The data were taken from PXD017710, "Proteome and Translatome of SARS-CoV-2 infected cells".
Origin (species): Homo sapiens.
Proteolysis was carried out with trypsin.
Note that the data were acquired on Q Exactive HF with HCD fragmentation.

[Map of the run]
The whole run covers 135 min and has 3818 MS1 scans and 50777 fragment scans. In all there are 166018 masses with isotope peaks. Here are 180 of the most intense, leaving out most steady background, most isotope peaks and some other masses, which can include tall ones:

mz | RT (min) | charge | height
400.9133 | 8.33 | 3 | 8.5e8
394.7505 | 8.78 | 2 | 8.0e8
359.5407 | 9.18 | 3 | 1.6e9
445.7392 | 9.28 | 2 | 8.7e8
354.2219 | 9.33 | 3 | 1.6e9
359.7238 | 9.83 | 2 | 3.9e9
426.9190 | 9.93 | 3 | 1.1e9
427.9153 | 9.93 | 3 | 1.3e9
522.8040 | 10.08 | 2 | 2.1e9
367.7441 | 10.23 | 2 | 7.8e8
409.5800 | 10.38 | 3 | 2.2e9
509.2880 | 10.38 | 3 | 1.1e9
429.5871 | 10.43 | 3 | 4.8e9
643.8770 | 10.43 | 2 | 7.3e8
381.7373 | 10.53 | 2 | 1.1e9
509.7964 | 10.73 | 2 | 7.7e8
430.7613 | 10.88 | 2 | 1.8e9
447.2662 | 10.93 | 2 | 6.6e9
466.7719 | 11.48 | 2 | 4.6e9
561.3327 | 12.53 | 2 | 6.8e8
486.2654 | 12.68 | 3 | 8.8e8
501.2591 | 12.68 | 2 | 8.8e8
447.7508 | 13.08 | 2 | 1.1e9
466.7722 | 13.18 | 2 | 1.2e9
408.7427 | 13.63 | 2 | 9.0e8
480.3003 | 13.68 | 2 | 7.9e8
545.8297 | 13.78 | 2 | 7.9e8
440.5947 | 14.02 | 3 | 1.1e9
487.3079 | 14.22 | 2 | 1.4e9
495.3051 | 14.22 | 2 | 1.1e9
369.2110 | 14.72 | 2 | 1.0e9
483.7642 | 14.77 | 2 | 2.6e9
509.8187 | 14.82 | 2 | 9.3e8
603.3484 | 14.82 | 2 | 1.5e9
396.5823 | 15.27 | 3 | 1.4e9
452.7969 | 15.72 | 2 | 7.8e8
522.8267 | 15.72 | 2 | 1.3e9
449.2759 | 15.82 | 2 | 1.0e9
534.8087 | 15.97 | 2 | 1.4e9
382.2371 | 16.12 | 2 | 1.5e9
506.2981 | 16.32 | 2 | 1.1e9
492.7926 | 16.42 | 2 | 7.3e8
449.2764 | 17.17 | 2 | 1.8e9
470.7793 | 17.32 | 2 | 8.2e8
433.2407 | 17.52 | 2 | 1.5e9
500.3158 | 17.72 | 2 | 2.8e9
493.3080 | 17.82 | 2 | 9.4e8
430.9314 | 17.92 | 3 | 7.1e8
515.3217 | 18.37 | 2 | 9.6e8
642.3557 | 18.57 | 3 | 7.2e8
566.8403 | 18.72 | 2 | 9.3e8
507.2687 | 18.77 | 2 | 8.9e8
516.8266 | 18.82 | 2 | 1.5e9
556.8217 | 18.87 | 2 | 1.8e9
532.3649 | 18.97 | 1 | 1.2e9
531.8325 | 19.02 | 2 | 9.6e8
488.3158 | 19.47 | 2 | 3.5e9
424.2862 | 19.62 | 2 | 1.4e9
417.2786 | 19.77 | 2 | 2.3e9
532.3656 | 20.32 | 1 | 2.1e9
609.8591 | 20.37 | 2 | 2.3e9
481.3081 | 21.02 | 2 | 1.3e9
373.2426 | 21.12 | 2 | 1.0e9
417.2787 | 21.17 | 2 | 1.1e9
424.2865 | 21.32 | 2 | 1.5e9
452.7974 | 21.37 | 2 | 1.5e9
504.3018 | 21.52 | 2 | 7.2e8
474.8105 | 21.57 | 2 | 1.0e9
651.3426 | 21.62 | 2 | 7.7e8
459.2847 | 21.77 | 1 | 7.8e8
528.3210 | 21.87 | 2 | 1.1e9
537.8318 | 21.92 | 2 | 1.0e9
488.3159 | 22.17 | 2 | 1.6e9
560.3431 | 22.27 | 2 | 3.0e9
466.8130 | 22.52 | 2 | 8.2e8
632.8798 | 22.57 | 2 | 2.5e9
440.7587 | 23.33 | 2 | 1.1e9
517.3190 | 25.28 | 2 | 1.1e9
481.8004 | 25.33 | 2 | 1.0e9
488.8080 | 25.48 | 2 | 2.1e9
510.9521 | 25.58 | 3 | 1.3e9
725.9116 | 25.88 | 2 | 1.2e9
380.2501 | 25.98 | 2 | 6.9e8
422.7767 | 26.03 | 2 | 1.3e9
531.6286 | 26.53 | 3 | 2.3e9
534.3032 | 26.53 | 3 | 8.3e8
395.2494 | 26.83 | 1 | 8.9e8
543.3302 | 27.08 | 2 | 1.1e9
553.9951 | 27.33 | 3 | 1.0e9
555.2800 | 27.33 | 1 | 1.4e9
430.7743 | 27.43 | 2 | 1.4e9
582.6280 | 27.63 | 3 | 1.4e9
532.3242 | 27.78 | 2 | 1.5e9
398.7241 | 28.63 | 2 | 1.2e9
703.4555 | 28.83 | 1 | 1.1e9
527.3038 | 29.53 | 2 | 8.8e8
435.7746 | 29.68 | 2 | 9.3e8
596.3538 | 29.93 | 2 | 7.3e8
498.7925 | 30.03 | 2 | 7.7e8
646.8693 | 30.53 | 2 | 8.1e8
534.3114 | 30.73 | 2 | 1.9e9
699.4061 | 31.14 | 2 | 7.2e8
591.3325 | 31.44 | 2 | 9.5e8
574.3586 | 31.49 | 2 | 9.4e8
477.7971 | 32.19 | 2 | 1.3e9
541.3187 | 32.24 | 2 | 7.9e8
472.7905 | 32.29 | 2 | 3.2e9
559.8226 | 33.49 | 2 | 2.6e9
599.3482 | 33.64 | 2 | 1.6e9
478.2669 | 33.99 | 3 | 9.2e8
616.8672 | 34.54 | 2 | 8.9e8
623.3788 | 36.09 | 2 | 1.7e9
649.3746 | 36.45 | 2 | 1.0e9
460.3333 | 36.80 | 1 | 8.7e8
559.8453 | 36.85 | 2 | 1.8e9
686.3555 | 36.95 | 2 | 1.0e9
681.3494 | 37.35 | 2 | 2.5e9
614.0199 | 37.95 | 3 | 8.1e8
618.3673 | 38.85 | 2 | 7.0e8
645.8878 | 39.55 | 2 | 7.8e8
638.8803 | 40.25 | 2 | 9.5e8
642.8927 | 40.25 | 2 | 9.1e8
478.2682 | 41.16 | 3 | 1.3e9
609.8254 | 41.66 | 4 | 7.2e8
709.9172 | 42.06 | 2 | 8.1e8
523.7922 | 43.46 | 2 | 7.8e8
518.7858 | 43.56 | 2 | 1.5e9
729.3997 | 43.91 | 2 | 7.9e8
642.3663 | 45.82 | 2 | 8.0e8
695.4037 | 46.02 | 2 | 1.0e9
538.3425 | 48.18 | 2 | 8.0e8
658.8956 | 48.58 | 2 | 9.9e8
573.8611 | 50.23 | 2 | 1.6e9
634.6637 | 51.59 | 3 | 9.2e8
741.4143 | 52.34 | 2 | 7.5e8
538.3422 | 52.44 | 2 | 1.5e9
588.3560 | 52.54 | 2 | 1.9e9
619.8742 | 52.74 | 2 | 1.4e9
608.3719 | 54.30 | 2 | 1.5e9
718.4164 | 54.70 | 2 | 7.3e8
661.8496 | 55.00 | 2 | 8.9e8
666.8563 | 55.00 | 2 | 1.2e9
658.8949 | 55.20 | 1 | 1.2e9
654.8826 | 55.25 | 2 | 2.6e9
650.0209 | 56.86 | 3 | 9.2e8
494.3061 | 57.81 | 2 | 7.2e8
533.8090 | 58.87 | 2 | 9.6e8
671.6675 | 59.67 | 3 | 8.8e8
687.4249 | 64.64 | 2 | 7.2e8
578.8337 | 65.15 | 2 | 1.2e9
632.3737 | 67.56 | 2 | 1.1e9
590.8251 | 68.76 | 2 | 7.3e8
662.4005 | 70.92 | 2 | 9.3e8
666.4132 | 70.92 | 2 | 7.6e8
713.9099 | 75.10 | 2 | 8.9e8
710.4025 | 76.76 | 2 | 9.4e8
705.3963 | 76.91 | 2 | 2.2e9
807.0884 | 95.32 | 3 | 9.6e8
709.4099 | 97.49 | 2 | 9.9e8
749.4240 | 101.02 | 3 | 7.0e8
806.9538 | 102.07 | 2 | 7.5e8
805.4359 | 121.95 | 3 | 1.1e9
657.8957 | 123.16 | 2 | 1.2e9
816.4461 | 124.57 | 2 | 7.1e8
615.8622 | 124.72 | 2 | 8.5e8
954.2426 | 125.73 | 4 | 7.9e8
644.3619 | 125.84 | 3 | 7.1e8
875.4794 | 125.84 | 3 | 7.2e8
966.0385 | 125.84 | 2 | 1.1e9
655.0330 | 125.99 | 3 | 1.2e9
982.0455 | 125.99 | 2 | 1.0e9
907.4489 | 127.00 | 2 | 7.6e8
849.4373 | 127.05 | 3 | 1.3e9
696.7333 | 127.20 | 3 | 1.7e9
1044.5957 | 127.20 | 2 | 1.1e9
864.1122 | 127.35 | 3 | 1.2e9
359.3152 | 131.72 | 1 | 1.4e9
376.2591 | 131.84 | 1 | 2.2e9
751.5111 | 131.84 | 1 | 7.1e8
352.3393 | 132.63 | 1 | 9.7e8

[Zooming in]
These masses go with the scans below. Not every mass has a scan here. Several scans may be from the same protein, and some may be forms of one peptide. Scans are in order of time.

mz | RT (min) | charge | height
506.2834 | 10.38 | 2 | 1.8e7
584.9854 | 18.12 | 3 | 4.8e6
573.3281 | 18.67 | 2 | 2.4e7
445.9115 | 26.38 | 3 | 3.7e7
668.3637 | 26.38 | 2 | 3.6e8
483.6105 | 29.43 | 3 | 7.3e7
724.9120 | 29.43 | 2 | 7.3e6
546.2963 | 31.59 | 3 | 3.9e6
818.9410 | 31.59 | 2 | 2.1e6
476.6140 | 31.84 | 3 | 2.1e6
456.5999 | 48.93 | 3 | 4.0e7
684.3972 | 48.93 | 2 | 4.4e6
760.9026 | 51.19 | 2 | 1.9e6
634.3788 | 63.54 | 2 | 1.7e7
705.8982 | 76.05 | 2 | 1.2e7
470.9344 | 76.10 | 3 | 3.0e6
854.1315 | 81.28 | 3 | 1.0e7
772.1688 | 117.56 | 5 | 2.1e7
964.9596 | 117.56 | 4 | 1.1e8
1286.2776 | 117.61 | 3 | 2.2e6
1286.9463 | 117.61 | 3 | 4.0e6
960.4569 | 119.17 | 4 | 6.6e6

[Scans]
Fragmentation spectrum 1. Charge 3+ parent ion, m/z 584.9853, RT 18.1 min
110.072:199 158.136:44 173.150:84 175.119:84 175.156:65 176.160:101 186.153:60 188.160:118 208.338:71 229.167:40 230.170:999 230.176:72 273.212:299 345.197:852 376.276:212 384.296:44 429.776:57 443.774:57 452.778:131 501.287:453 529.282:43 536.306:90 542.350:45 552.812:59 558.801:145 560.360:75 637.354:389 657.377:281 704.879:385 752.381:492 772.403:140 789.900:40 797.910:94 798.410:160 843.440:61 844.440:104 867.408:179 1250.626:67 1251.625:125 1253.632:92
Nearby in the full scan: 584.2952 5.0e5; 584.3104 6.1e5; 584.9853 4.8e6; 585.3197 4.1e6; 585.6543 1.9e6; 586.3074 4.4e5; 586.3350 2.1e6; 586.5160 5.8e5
Explained peaks:
  376.28 y1 +K[TMT6plex]
  536.31 y2 +C[Carbamidomethyl]
  637.35 y3 +T
  752.38 y4 +D
  867.41 y5 +N[Deamidated]
  704.88 y8²⁺ +PSK[TMT6plex]
  345.20 b1 +[TMT6plex]-D
  529.28 b3 +PS
  443.77 b4²⁺ +K[TMT6plex]
  501.29 b5²⁺ +N[Deamidated]
  558.80 b6²⁺ +D
  542.35 internal PSK[TMT6plex]
  657.38 internal PSK[TMT6plex]N[Deamidated]
  772.40 internal PSK[TMT6plex]N[Deamidated]D
  230.17 intact tag
Sequences that fit:
1. [TMT6plex]-DPSK[TMT6plex]N[Deamidated]DTC[Carbamidomethyl]K[TMT6plex] - confident, 99%
Protein: Cytochrome b5 type B (CYB5B, O43169)

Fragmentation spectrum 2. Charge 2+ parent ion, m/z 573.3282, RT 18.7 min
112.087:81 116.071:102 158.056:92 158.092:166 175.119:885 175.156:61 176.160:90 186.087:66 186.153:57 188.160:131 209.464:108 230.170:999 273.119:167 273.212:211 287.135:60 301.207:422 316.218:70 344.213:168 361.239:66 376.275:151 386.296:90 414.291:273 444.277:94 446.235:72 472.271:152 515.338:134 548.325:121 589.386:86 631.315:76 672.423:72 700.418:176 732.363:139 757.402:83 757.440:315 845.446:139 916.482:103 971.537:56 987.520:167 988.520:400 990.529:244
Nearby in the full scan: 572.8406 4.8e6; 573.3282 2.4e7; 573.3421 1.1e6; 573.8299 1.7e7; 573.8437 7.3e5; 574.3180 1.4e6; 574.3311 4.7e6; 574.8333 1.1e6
Explained peaks:
  175.12 y1 +R
  446.24 y4 +GVD
  631.32 y6 +GQ
  732.36 y7 +T
  845.45 y8 +I
  301.21 b1 +[TMT6plex]-A
  414.29 b2 +I
  515.34 b3 +T
  700.42 b5 +GQ
  757.44 b6 +G
  971.54 b8 +VD
  158.09 y1-NH3
  273.12 y2-NH3
  273.21 a1
  386.30 a2
  672.42 a5
  186.09 internal GQ
  287.14 internal TGQ
  112.09 Imm-R-NH3
  230.17 intact tag
Sequences that fit:
1. [TMT6plex]-AITGQGVDR - confident, 99%
Protein: Annexin A9 (ANXA9, O76027)

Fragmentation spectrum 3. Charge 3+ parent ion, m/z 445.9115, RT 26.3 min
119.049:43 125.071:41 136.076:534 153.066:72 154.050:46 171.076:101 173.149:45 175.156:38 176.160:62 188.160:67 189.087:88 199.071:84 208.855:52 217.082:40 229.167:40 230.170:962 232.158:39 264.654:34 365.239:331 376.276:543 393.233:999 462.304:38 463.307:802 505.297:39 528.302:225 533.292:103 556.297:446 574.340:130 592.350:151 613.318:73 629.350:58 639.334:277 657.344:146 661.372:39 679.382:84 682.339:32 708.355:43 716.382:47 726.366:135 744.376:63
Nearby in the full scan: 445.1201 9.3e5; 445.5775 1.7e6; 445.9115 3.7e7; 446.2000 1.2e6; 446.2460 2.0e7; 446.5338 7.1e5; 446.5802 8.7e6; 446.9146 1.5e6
Explained peaks:
  376.28 y1 +K[TMT6plex]
  463.31 y2 +S
  232.16 y2²⁺
  592.35 y3 +E
  679.38 y4 +S
  393.23 b1 +[TMT6plex]-Y
  556.30 b2 +Y
  657.34 b3 +T
  744.38 b4 +S
  574.34 y3-H2O
  661.37 y4-H2O
  639.33 b3-H2O
  726.37 b4-H2O
  365.24 a1
  528.30 a2
  629.35 a3
  716.38 a4
  171.08 internal TS-H2O
  189.09 internal TS
  199.07 internal SE-H2O
  217.08 internal SE
  136.08 Imm-Y
  230.17 intact tag
Sequences that fit:
1. [TMT6plex]-YYTSESK[TMT6plex] - confident, 99%
Protein: Cytochrome b5 type B (CYB5B, O43169)

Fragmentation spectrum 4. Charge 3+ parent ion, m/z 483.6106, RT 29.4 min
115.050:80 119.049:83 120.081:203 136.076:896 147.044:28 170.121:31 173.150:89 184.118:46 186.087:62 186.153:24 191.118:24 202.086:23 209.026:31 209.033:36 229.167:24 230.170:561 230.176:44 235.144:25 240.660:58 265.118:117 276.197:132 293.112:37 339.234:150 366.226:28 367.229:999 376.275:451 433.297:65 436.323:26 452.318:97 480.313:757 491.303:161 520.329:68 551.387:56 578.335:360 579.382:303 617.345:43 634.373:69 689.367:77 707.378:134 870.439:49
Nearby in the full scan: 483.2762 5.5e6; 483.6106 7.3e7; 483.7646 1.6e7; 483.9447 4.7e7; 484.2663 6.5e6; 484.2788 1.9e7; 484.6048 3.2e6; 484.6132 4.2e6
Explained peaks:
  376.28 y1 +K[TMT6plex]
  491.30 y2 +D
  578.34 y3 +S
  707.38 y4 +E
  870.44 y5 +Y
  367.23 b1 +[TMT6plex]-H
  184.12 b1²⁺
  480.31 b2 +L
  240.66 b2²⁺
  579.38 b3 +V
  689.37 y4-H2O
  339.23 a1
  452.32 a2
  551.39 a3
  265.12 internal YE-CO
  293.11 internal YE
  136.08 Imm-Y
  230.17 intact tag
Sequences that fit:
1. [TMT6plex]-HLVYESDK[TMT6plex] - confident, 99%
Protein: Reticulocalbin-1 (RCN1, Q15293)

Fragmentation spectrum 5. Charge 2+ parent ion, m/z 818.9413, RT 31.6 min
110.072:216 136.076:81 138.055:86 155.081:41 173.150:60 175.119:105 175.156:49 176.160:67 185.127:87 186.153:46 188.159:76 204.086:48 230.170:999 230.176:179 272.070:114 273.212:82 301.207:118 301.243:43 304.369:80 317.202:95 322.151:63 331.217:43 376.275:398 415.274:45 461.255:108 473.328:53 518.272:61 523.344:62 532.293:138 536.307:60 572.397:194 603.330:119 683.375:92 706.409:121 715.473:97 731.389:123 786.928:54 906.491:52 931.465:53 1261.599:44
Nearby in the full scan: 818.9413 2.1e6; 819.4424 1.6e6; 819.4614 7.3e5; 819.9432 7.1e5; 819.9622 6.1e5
Explained peaks:
  376.28 y1 +K[TMT6plex]
  536.31 y2 +C[Carbamidomethyl]
  706.41 y4 +GL
  906.49 y6 +AE
  317.20 b1 +[TMT6plex]-S
  461.26 b3 +GS
  532.29 b4 +A
  603.33 b5 +A
  731.39 b6 +Q
  931.47 b8 +AE
  1261.60 b11 +GLC[Carbamidomethyl]
  230.17 intact tag
Sequences that fit:
1. [TMT6plex]-SGSAAQAEGLC[Carbamidomethyl]K[TMT6plex] - confident, 99%
Protein: Dol-P-Man:Man(5)GlcNAc(2)-PP-Dol alpha-1,3-mannosyltransferase (ALG3, Q92685)

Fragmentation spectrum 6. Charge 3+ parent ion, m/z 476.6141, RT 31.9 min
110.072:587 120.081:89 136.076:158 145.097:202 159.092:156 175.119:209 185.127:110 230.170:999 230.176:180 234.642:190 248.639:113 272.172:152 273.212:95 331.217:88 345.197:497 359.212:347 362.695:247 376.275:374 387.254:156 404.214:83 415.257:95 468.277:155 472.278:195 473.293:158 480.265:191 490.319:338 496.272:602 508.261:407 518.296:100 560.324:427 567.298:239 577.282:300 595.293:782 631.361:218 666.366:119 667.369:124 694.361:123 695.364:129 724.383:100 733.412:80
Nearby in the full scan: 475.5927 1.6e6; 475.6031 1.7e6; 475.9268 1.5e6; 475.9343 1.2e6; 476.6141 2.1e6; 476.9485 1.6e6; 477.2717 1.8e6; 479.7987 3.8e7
Explained peaks:
  376.28 y1 +K[TMT6plex]
  490.32 y2 +N
  359.21 b1 +[TMT6plex]-E
  496.27 b2 +H
  248.64 b2²⁺
  724.38 b4 +LD
  362.70 b4²⁺
  473.29 y2-NH3
  404.21 b5-H2O²⁺
  331.22 a1
  468.28 a2
  110.07 Imm-H
  230.17 intact tag
Sequences that fit:
1. [TMT6plex]-EHLDTLNK[TMT6plex] - confident, 99%
Protein: Structural maintenance of chromosomes protein 6 (SMC6, Q96SB8)

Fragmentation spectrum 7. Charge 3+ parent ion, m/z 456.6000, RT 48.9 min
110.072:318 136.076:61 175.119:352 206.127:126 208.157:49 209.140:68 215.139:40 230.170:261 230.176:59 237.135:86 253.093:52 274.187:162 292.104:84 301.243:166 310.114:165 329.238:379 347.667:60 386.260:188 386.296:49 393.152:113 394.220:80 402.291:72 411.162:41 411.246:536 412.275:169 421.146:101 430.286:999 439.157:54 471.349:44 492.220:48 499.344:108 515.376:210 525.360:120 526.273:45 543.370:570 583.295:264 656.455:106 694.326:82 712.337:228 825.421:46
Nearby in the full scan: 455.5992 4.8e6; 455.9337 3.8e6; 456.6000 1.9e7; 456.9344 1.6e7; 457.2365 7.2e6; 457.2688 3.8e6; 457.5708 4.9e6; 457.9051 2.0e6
Explained peaks:
  175.12 y1 +R
  274.19 y2 +V
  411.25 y3 +H
  206.13 y3²⁺
  526.27 y4 +D
  583.30 y5 +G
  712.34 y6 +E
  825.42 y7 +L
  329.24 b1 +[TMT6plex]-V
  430.29 b2 +T
  543.37 b3 +L
  656.46 b4 +L
  394.22 y3-NH3
  694.33 y6-H2O
  347.67 y6-H2O²⁺
  412.28 b2-H2O
  525.36 b3-H2O
  301.24 a1
  402.29 a2
  515.38 a3
  209.14 internal HV-CO
  215.14 internal TL
  237.14 internal HV
  253.09 internal DH
  310.11 internal GDH
  439.16 internal EGDH
  110.07 Imm-H
  230.17 intact tag
Sequences that fit:
1. [TMT6plex]-VTLLEGDHVR - confident, 99%
Protein: Cold shock domain-containing protein E1 (CSDE1, O75534)

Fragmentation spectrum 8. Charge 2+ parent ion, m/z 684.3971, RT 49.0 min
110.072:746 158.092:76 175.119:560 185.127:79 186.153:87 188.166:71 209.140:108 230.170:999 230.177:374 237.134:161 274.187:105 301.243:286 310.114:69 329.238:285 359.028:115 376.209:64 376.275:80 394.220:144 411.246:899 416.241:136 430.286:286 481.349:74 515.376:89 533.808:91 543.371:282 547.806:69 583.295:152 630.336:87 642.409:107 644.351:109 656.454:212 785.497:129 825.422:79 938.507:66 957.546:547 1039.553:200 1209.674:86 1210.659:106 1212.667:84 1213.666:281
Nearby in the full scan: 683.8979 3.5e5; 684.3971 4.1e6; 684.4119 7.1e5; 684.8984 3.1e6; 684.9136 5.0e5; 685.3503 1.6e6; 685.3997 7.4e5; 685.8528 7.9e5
Same neutral mass as scan 7, at another charge and at about the same time. Shared peaks include scan 7's b2, b3, b4, y1, y2, y3, y5 and y7.
Explained peaks:
  175.12 y1 +R
  274.19 y2 +V
  411.25 y3 +H
  583.30 y5 +GD
  825.42 y7 +LE
  938.51 y8 +L
  1039.55 y9 +T
  329.24 b1 +[TMT6plex]-V
  430.29 b2 +T
  543.37 b3 +L
  656.45 b4 +L
  785.50 b5 +E
  957.55 b7 +GD
  547.81 b8²⁺ +H
  158.09 y1-NH3
  394.22 y3-NH3
  301.24 a1
  515.38 a3
  209.14 internal HV-CO
  237.13 internal HV
  310.11 internal GDH
  110.07 Imm-H
  230.17 intact tag
Sequences that fit:
1. [TMT6plex]-VTLLEGDHVR - confident, 99%
Protein: Cold shock domain-containing protein E1 (CSDE1, O75534)

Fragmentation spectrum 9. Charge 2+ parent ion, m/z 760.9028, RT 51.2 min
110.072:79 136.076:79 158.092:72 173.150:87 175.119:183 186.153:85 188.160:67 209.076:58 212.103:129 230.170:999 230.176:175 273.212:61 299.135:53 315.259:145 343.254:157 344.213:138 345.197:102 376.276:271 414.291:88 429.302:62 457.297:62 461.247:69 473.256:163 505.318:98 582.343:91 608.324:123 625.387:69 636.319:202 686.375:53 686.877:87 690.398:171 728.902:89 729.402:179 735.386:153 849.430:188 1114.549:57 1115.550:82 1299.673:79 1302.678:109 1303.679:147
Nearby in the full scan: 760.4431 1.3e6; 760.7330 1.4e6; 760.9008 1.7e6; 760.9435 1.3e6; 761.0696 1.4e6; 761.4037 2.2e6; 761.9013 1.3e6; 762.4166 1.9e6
Explained peaks:
  175.12 y1 +R
  461.25 y4 +QAS
  343.25 b1 +[TMT6plex]-L
  414.29 b2 +A
  158.09 y1-NH3
  1114.55 y10-CH4SO
  625.39 b4-CH4SO
  315.26 a1
  728.90 precursor-CH4SO²⁺
  230.17 intact tag
Sequences that fit:
1. [TMT6plex]-LAM[Oxidation]QLEEQASR - fairly confident, 90%
Protein: Kinesin-like protein KIF2C (KIF2C, Q99661)

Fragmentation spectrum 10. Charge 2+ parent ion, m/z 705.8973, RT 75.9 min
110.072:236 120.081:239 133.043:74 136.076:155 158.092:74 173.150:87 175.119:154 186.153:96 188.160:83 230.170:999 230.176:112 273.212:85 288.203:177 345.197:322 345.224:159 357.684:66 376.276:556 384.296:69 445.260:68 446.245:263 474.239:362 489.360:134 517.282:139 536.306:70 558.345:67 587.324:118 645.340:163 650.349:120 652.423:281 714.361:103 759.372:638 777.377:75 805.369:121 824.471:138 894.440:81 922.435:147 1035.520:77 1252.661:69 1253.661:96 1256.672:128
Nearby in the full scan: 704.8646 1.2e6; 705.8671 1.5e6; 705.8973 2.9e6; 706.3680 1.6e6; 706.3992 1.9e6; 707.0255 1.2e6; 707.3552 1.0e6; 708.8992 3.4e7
Explained peaks:
  376.28 y1 +K[TMT6plex]
  489.36 y2 +L
  652.42 y3 +Y
  824.47 y5 +GD
  345.20 b1 +[TMT6plex]-D
  474.24 b2 +E
  587.32 b3 +L
  759.37 b5 +GD
  922.44 b6 +Y
  1035.52 b7 +L
  446.25 a2
  894.44 a6
  136.08 Imm-Y
  230.17 intact tag
Sequences that fit:
1. [TMT6plex]-DELGDYLK[TMT6plex] - confident, 99%
Protein: Large ribosomal subunit protein mL46 (MRPL46, Q9H2W6)

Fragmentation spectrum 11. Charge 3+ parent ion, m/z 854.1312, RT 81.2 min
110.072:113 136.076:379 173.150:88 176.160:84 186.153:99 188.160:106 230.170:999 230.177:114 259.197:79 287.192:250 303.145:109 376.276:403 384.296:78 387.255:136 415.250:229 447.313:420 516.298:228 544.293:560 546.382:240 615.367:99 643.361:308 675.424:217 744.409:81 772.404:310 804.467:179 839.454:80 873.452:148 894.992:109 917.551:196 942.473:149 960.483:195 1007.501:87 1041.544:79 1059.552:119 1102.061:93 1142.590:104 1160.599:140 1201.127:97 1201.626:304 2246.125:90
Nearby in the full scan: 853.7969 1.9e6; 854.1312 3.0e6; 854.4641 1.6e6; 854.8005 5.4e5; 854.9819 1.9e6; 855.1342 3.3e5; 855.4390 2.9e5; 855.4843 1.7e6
Explained peaks:
  376.28 y1 +K[TMT6plex]
  447.31 y2 +A
  546.38 y3 +V
  675.42 y4 +E
  804.47 y5 +E
  917.55 y6 +L
  287.19 b1 +[TMT6plex]-G
  415.25 b2 +Q
  544.29 b3 +E
  643.36 b4 +V
  772.40 b5 +E
  873.45 b6 +T
  960.48 b7 +S
  1059.55 b8 +V
  1160.60 b9 +T
  1007.50 b15²⁺
  942.47 b7-H2O
  1041.54 b8-H2O
  1142.59 b9-H2O
  259.20 a1
  387.26 a2
  516.30 a3
  615.37 a4
  744.41 a5
  136.08 Imm-Y
  230.17 intact tag
Sequences that fit:
1. [TMT6plex]-GQEVETSVTYYRLEEVAK[TMT6plex] at M+1 - confident, 99%
Protein: Cytochrome b5 type B (CYB5B, O43169)

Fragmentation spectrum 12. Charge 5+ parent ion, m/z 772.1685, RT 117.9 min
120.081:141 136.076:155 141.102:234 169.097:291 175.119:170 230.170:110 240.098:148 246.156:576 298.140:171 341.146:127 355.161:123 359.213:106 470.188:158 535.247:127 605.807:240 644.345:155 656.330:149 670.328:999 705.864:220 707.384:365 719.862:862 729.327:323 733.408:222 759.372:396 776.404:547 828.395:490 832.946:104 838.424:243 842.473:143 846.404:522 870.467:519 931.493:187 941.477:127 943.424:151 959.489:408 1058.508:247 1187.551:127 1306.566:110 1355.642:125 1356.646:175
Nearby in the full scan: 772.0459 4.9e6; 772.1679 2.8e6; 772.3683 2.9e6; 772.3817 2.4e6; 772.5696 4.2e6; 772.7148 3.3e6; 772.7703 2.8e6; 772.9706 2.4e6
Explained peaks:
  175.12 y1 +R
  246.16 y2 +A
  535.25 y5 +SSD
  729.33 y7 +GH
  828.40 y8 +V
  943.42 y9 +D
  1306.57 y12 +SFE
  733.41 b4
  870.47 b5 +H
  605.81 b9²⁺
  670.33 b10²⁺ +E
  719.86 b11²⁺ +V
  776.40 b12²⁺ +L
  832.95 b13²⁺ +L
  842.47 a5
  341.15 internal PGGE
  470.19 internal PGGEE
  120.08 Imm-F
  230.17 intact tag
Sequences that fit:
1. [TMT6plex]-FLNEHPGGEEVLLEQAGVDASESFEDVGHSSDAR - fairly confident, 90%
Protein: Cytochrome b5 type B (CYB5B, O43169)

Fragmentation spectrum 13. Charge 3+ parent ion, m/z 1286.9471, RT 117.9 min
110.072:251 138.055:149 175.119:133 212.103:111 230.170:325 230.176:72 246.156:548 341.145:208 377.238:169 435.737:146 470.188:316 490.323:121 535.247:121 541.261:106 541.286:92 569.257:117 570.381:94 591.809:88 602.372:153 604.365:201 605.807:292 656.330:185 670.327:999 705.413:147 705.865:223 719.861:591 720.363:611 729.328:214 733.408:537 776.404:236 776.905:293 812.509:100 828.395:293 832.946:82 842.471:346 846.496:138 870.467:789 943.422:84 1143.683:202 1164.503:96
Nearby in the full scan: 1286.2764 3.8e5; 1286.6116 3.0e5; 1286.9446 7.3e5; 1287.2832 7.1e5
Explained peaks:
  175.12 y1 +R
  246.16 y2 +A
  535.25 y5 +SSD
  729.33 y7 +GH
  828.40 y8 +V
  943.42 y9 +D
  377.24 b1 +[TMT6plex]-F
  490.32 b2 +L
  604.37 b3 +N
  733.41 b4 +E
  870.47 b5 +H
  435.74 b5²⁺
  541.29 b8²⁺ +PGG
  605.81 b9²⁺ +E
  670.33 b10²⁺ +E
  719.86 b11²⁺ +V
  776.40 b12²⁺ +L
  832.95 b13²⁺ +L
  705.41 a4
  842.47 a5
  212.10 internal PGG
  341.15 internal PGGE
  470.19 internal PGGEE
  569.26 internal PGGEEV
  110.07 Imm-H
  230.17 intact tag
  720.36 b11²⁺+i
  776.91 b12²⁺+i
Sequences that fit:
1. [TMT6plex]-FLNEHPGGEEVLLEQAGVDASESFEDVGHSSDAR at M+2 - confident, 99%
Protein: Cytochrome b5 type B (CYB5B, O43169)

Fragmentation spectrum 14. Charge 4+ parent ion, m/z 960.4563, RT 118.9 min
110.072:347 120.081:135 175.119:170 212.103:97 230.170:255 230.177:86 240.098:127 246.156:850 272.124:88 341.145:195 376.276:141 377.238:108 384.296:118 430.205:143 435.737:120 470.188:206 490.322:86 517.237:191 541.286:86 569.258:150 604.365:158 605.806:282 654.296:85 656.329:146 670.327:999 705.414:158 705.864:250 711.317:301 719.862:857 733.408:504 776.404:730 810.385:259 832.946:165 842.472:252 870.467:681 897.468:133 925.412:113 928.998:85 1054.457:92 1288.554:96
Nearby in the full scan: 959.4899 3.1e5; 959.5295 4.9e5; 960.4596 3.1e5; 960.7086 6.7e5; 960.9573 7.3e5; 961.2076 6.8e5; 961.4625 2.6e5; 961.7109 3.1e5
Against scan 12, the neutral mass is about 18.01 Da lighter. The peaks in common include that scan's b5, b9²⁺, b10²⁺, b11²⁺, b12²⁺, b13²⁺, y1 and y2. Moved by the same mass: that scan's y5 to 517.24, y7 to 711.32, y8 to 810.39, y9 to 925.41, y12 to 1288.55.
Explained peaks:
  175.12 y1 +R
  246.16 y2 +A
  430.21 y4 +S[Dehydrated]D
  517.24 y5 +S
  654.30 y6 +H
  711.32 y7 +G
  810.39 y8 +V
  925.41 y9 +D
  1054.46 y10 +E
  1288.55 y12 +SF
  377.24 b1 +[TMT6plex]-F
  490.32 b2 +L
  604.37 b3 +N
  733.41 b4 +E
  870.47 b5 +H
  435.74 b5²⁺
  541.29 b8²⁺ +PGG
  605.81 b9²⁺ +E
  670.33 b10²⁺ +E
  719.86 b11²⁺ +V
  776.40 b12²⁺ +L
  832.95 b13²⁺ +L
  897.47 b14²⁺ +E
  705.41 a4
  842.47 a5
  212.10 internal PGG
  272.12 internal GVD
  341.15 internal PGGE
  470.19 internal PGGEE
  569.26 internal PGGEEV
  110.07 Imm-H
  120.08 Imm-F
  230.17 intact tag
Sequences that fit:
1. [TMT6plex]-FLNEHPGGEEVLLEQAGVDASESFEDVGHSS[Dehydrated]DAR - tentative, 55%
2. [TMT6plex]-FLNEHPGGEEVLLEQAGVDASESFEDVGHSSD[Dehydrated]AR - doubtful, 25%
3. [TMT6plex]-FLNEHPGGEEVLLEQAGVDASESFEDVGHS[Dehydrated]SDAR - doubtful, 5%
The fragments leave the site open.
Protein: Cytochrome b5 type B (CYB5B, O43169)

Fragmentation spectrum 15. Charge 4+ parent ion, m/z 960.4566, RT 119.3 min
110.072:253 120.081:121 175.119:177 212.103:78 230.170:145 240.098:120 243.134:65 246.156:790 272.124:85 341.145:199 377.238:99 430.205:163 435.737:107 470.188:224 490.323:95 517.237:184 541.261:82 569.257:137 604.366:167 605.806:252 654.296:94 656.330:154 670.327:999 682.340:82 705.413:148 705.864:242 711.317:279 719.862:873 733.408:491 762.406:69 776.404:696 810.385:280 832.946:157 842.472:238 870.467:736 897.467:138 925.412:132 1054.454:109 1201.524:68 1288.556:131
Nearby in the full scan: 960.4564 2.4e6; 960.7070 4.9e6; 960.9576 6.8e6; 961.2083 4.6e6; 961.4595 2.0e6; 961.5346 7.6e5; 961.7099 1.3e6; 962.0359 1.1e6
Compared with scan 12, the neutral mass is about 18.01 Da lighter. Recurring here: that scan's b5, b9²⁺, b10²⁺, b11²⁺, b12²⁺, b13²⁺, y1 and y2. Moved by the same mass: scan 12's y5 to 517.24, y7 to 711.32, y8 to 810.39, y9 to 925.41, y12 to 1288.56.
Explained peaks:
  175.12 y1 +R
  246.16 y2 +A
  430.21 y4 +S[Dehydrated]D
  517.24 y5 +S
  654.30 y6 +H
  711.32 y7 +G
  810.39 y8 +V
  925.41 y9 +D
  1054.45 y10 +E
  1201.52 y11 +F
  1288.56 y12 +S
  377.24 b1 +[TMT6plex]-F
  490.32 b2 +L
  604.37 b3 +N
  733.41 b4 +E
  870.47 b5 +H
  435.74 b5²⁺
  605.81 b9²⁺
  670.33 b10²⁺ +E
  719.86 b11²⁺ +V
  776.40 b12²⁺ +L
  832.95 b13²⁺ +L
  897.47 b14²⁺ +E
  705.41 a4
  842.47 a5
  212.10 internal PGG
  243.13 internal LE
  272.12 internal GVD
  341.15 internal PGGE
  470.19 internal PGGEE
  569.26 internal PGGEEV
  110.07 Imm-H
  120.08 Imm-F
  230.17 intact tag
Sequences that fit:
1. [TMT6plex]-FLNEHPGGEEVLLEQAGVDASESFEDVGHSS[Dehydrated]DAR - tentative, 55%
2. [TMT6plex]-FLNEHPGGEEVLLEQAGVDASESFEDVGHSSD[Dehydrated]AR - doubtful, 25%
3. [TMT6plex]-FLNEHPGGEEVLLEQAGVDASESFEDVGHS[Dehydrated]SDAR - doubtful, 5%
The fragments leave the site open.
Protein: Cytochrome b5 type B (CYB5B, O43169)

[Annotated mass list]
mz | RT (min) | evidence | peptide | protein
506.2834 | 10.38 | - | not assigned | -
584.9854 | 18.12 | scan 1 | [TMT6plex]-DPSK[TMT6plex]N[Deamidated]DTC[Carbamidomethyl]K[TMT6plex] | CYB5B
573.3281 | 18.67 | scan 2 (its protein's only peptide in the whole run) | [TMT6plex]-AITGQGVDR | ANXA9 (rests on one peptide)
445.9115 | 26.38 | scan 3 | [TMT6plex]-YYTSESK[TMT6plex] | CYB5B
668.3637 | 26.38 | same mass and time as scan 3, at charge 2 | [TMT6plex]-YYTSESK[TMT6plex] | CYB5B
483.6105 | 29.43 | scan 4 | [TMT6plex]-HLVYESDK[TMT6plex] | RCN1
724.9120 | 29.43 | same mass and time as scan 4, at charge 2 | [TMT6plex]-HLVYESDK[TMT6plex] | RCN1
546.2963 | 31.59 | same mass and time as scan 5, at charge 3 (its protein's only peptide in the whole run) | [TMT6plex]-SGSAAQAEGLC[Carbamidomethyl]K[TMT6plex] | ALG3 (rests on one peptide)
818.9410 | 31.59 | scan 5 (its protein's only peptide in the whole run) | [TMT6plex]-SGSAAQAEGLC[Carbamidomethyl]K[TMT6plex] | ALG3 (rests on one peptide)
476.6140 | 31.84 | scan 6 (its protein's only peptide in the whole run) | [TMT6plex]-EHLDTLNK[TMT6plex] | SMC6 (rests on one peptide)
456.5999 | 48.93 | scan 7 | [TMT6plex]-VTLLEGDHVR | CSDE1
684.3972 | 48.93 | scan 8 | [TMT6plex]-VTLLEGDHVR | CSDE1
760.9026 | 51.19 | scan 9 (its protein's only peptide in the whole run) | [TMT6plex]-LAM[Oxidation]QLEEQASR | KIF2C (rests on one peptide)
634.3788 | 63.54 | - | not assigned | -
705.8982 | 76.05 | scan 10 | [TMT6plex]-DELGDYLK[TMT6plex] | MRPL46
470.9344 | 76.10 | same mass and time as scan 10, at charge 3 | [TMT6plex]-DELGDYLK[TMT6plex] | MRPL46
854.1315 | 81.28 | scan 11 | [TMT6plex]-GQEVETSVTYYRLEEVAK[TMT6plex] at M+1 | CYB5B
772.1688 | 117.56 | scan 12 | [TMT6plex]-FLNEHPGGEEVLLEQAGVDASESFEDVGHSSDAR | CYB5B
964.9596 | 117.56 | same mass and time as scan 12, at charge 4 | [TMT6plex]-FLNEHPGGEEVLLEQAGVDASESFEDVGHSSDAR | CYB5B
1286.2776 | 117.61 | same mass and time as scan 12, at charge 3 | [TMT6plex]-FLNEHPGGEEVLLEQAGVDASESFEDVGHSSDAR | CYB5B
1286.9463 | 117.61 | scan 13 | [TMT6plex]-FLNEHPGGEEVLLEQAGVDASESFEDVGHSSDAR at M+2 | CYB5B
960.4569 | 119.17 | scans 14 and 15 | [TMT6plex]-FLNEHPGGEEVLLEQAGVDASESFEDVGHSS[Dehydrated]DAR (site uncertain) | CYB5B

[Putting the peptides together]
- Scans 1, 3, 11, 12, 13, 14 and 15: 4 peptides of Cytochrome b5 type B (CYB5B, O43169). These scans cover residues 17-34, 55-88, 112-120 and 142-148 of its 150 residues.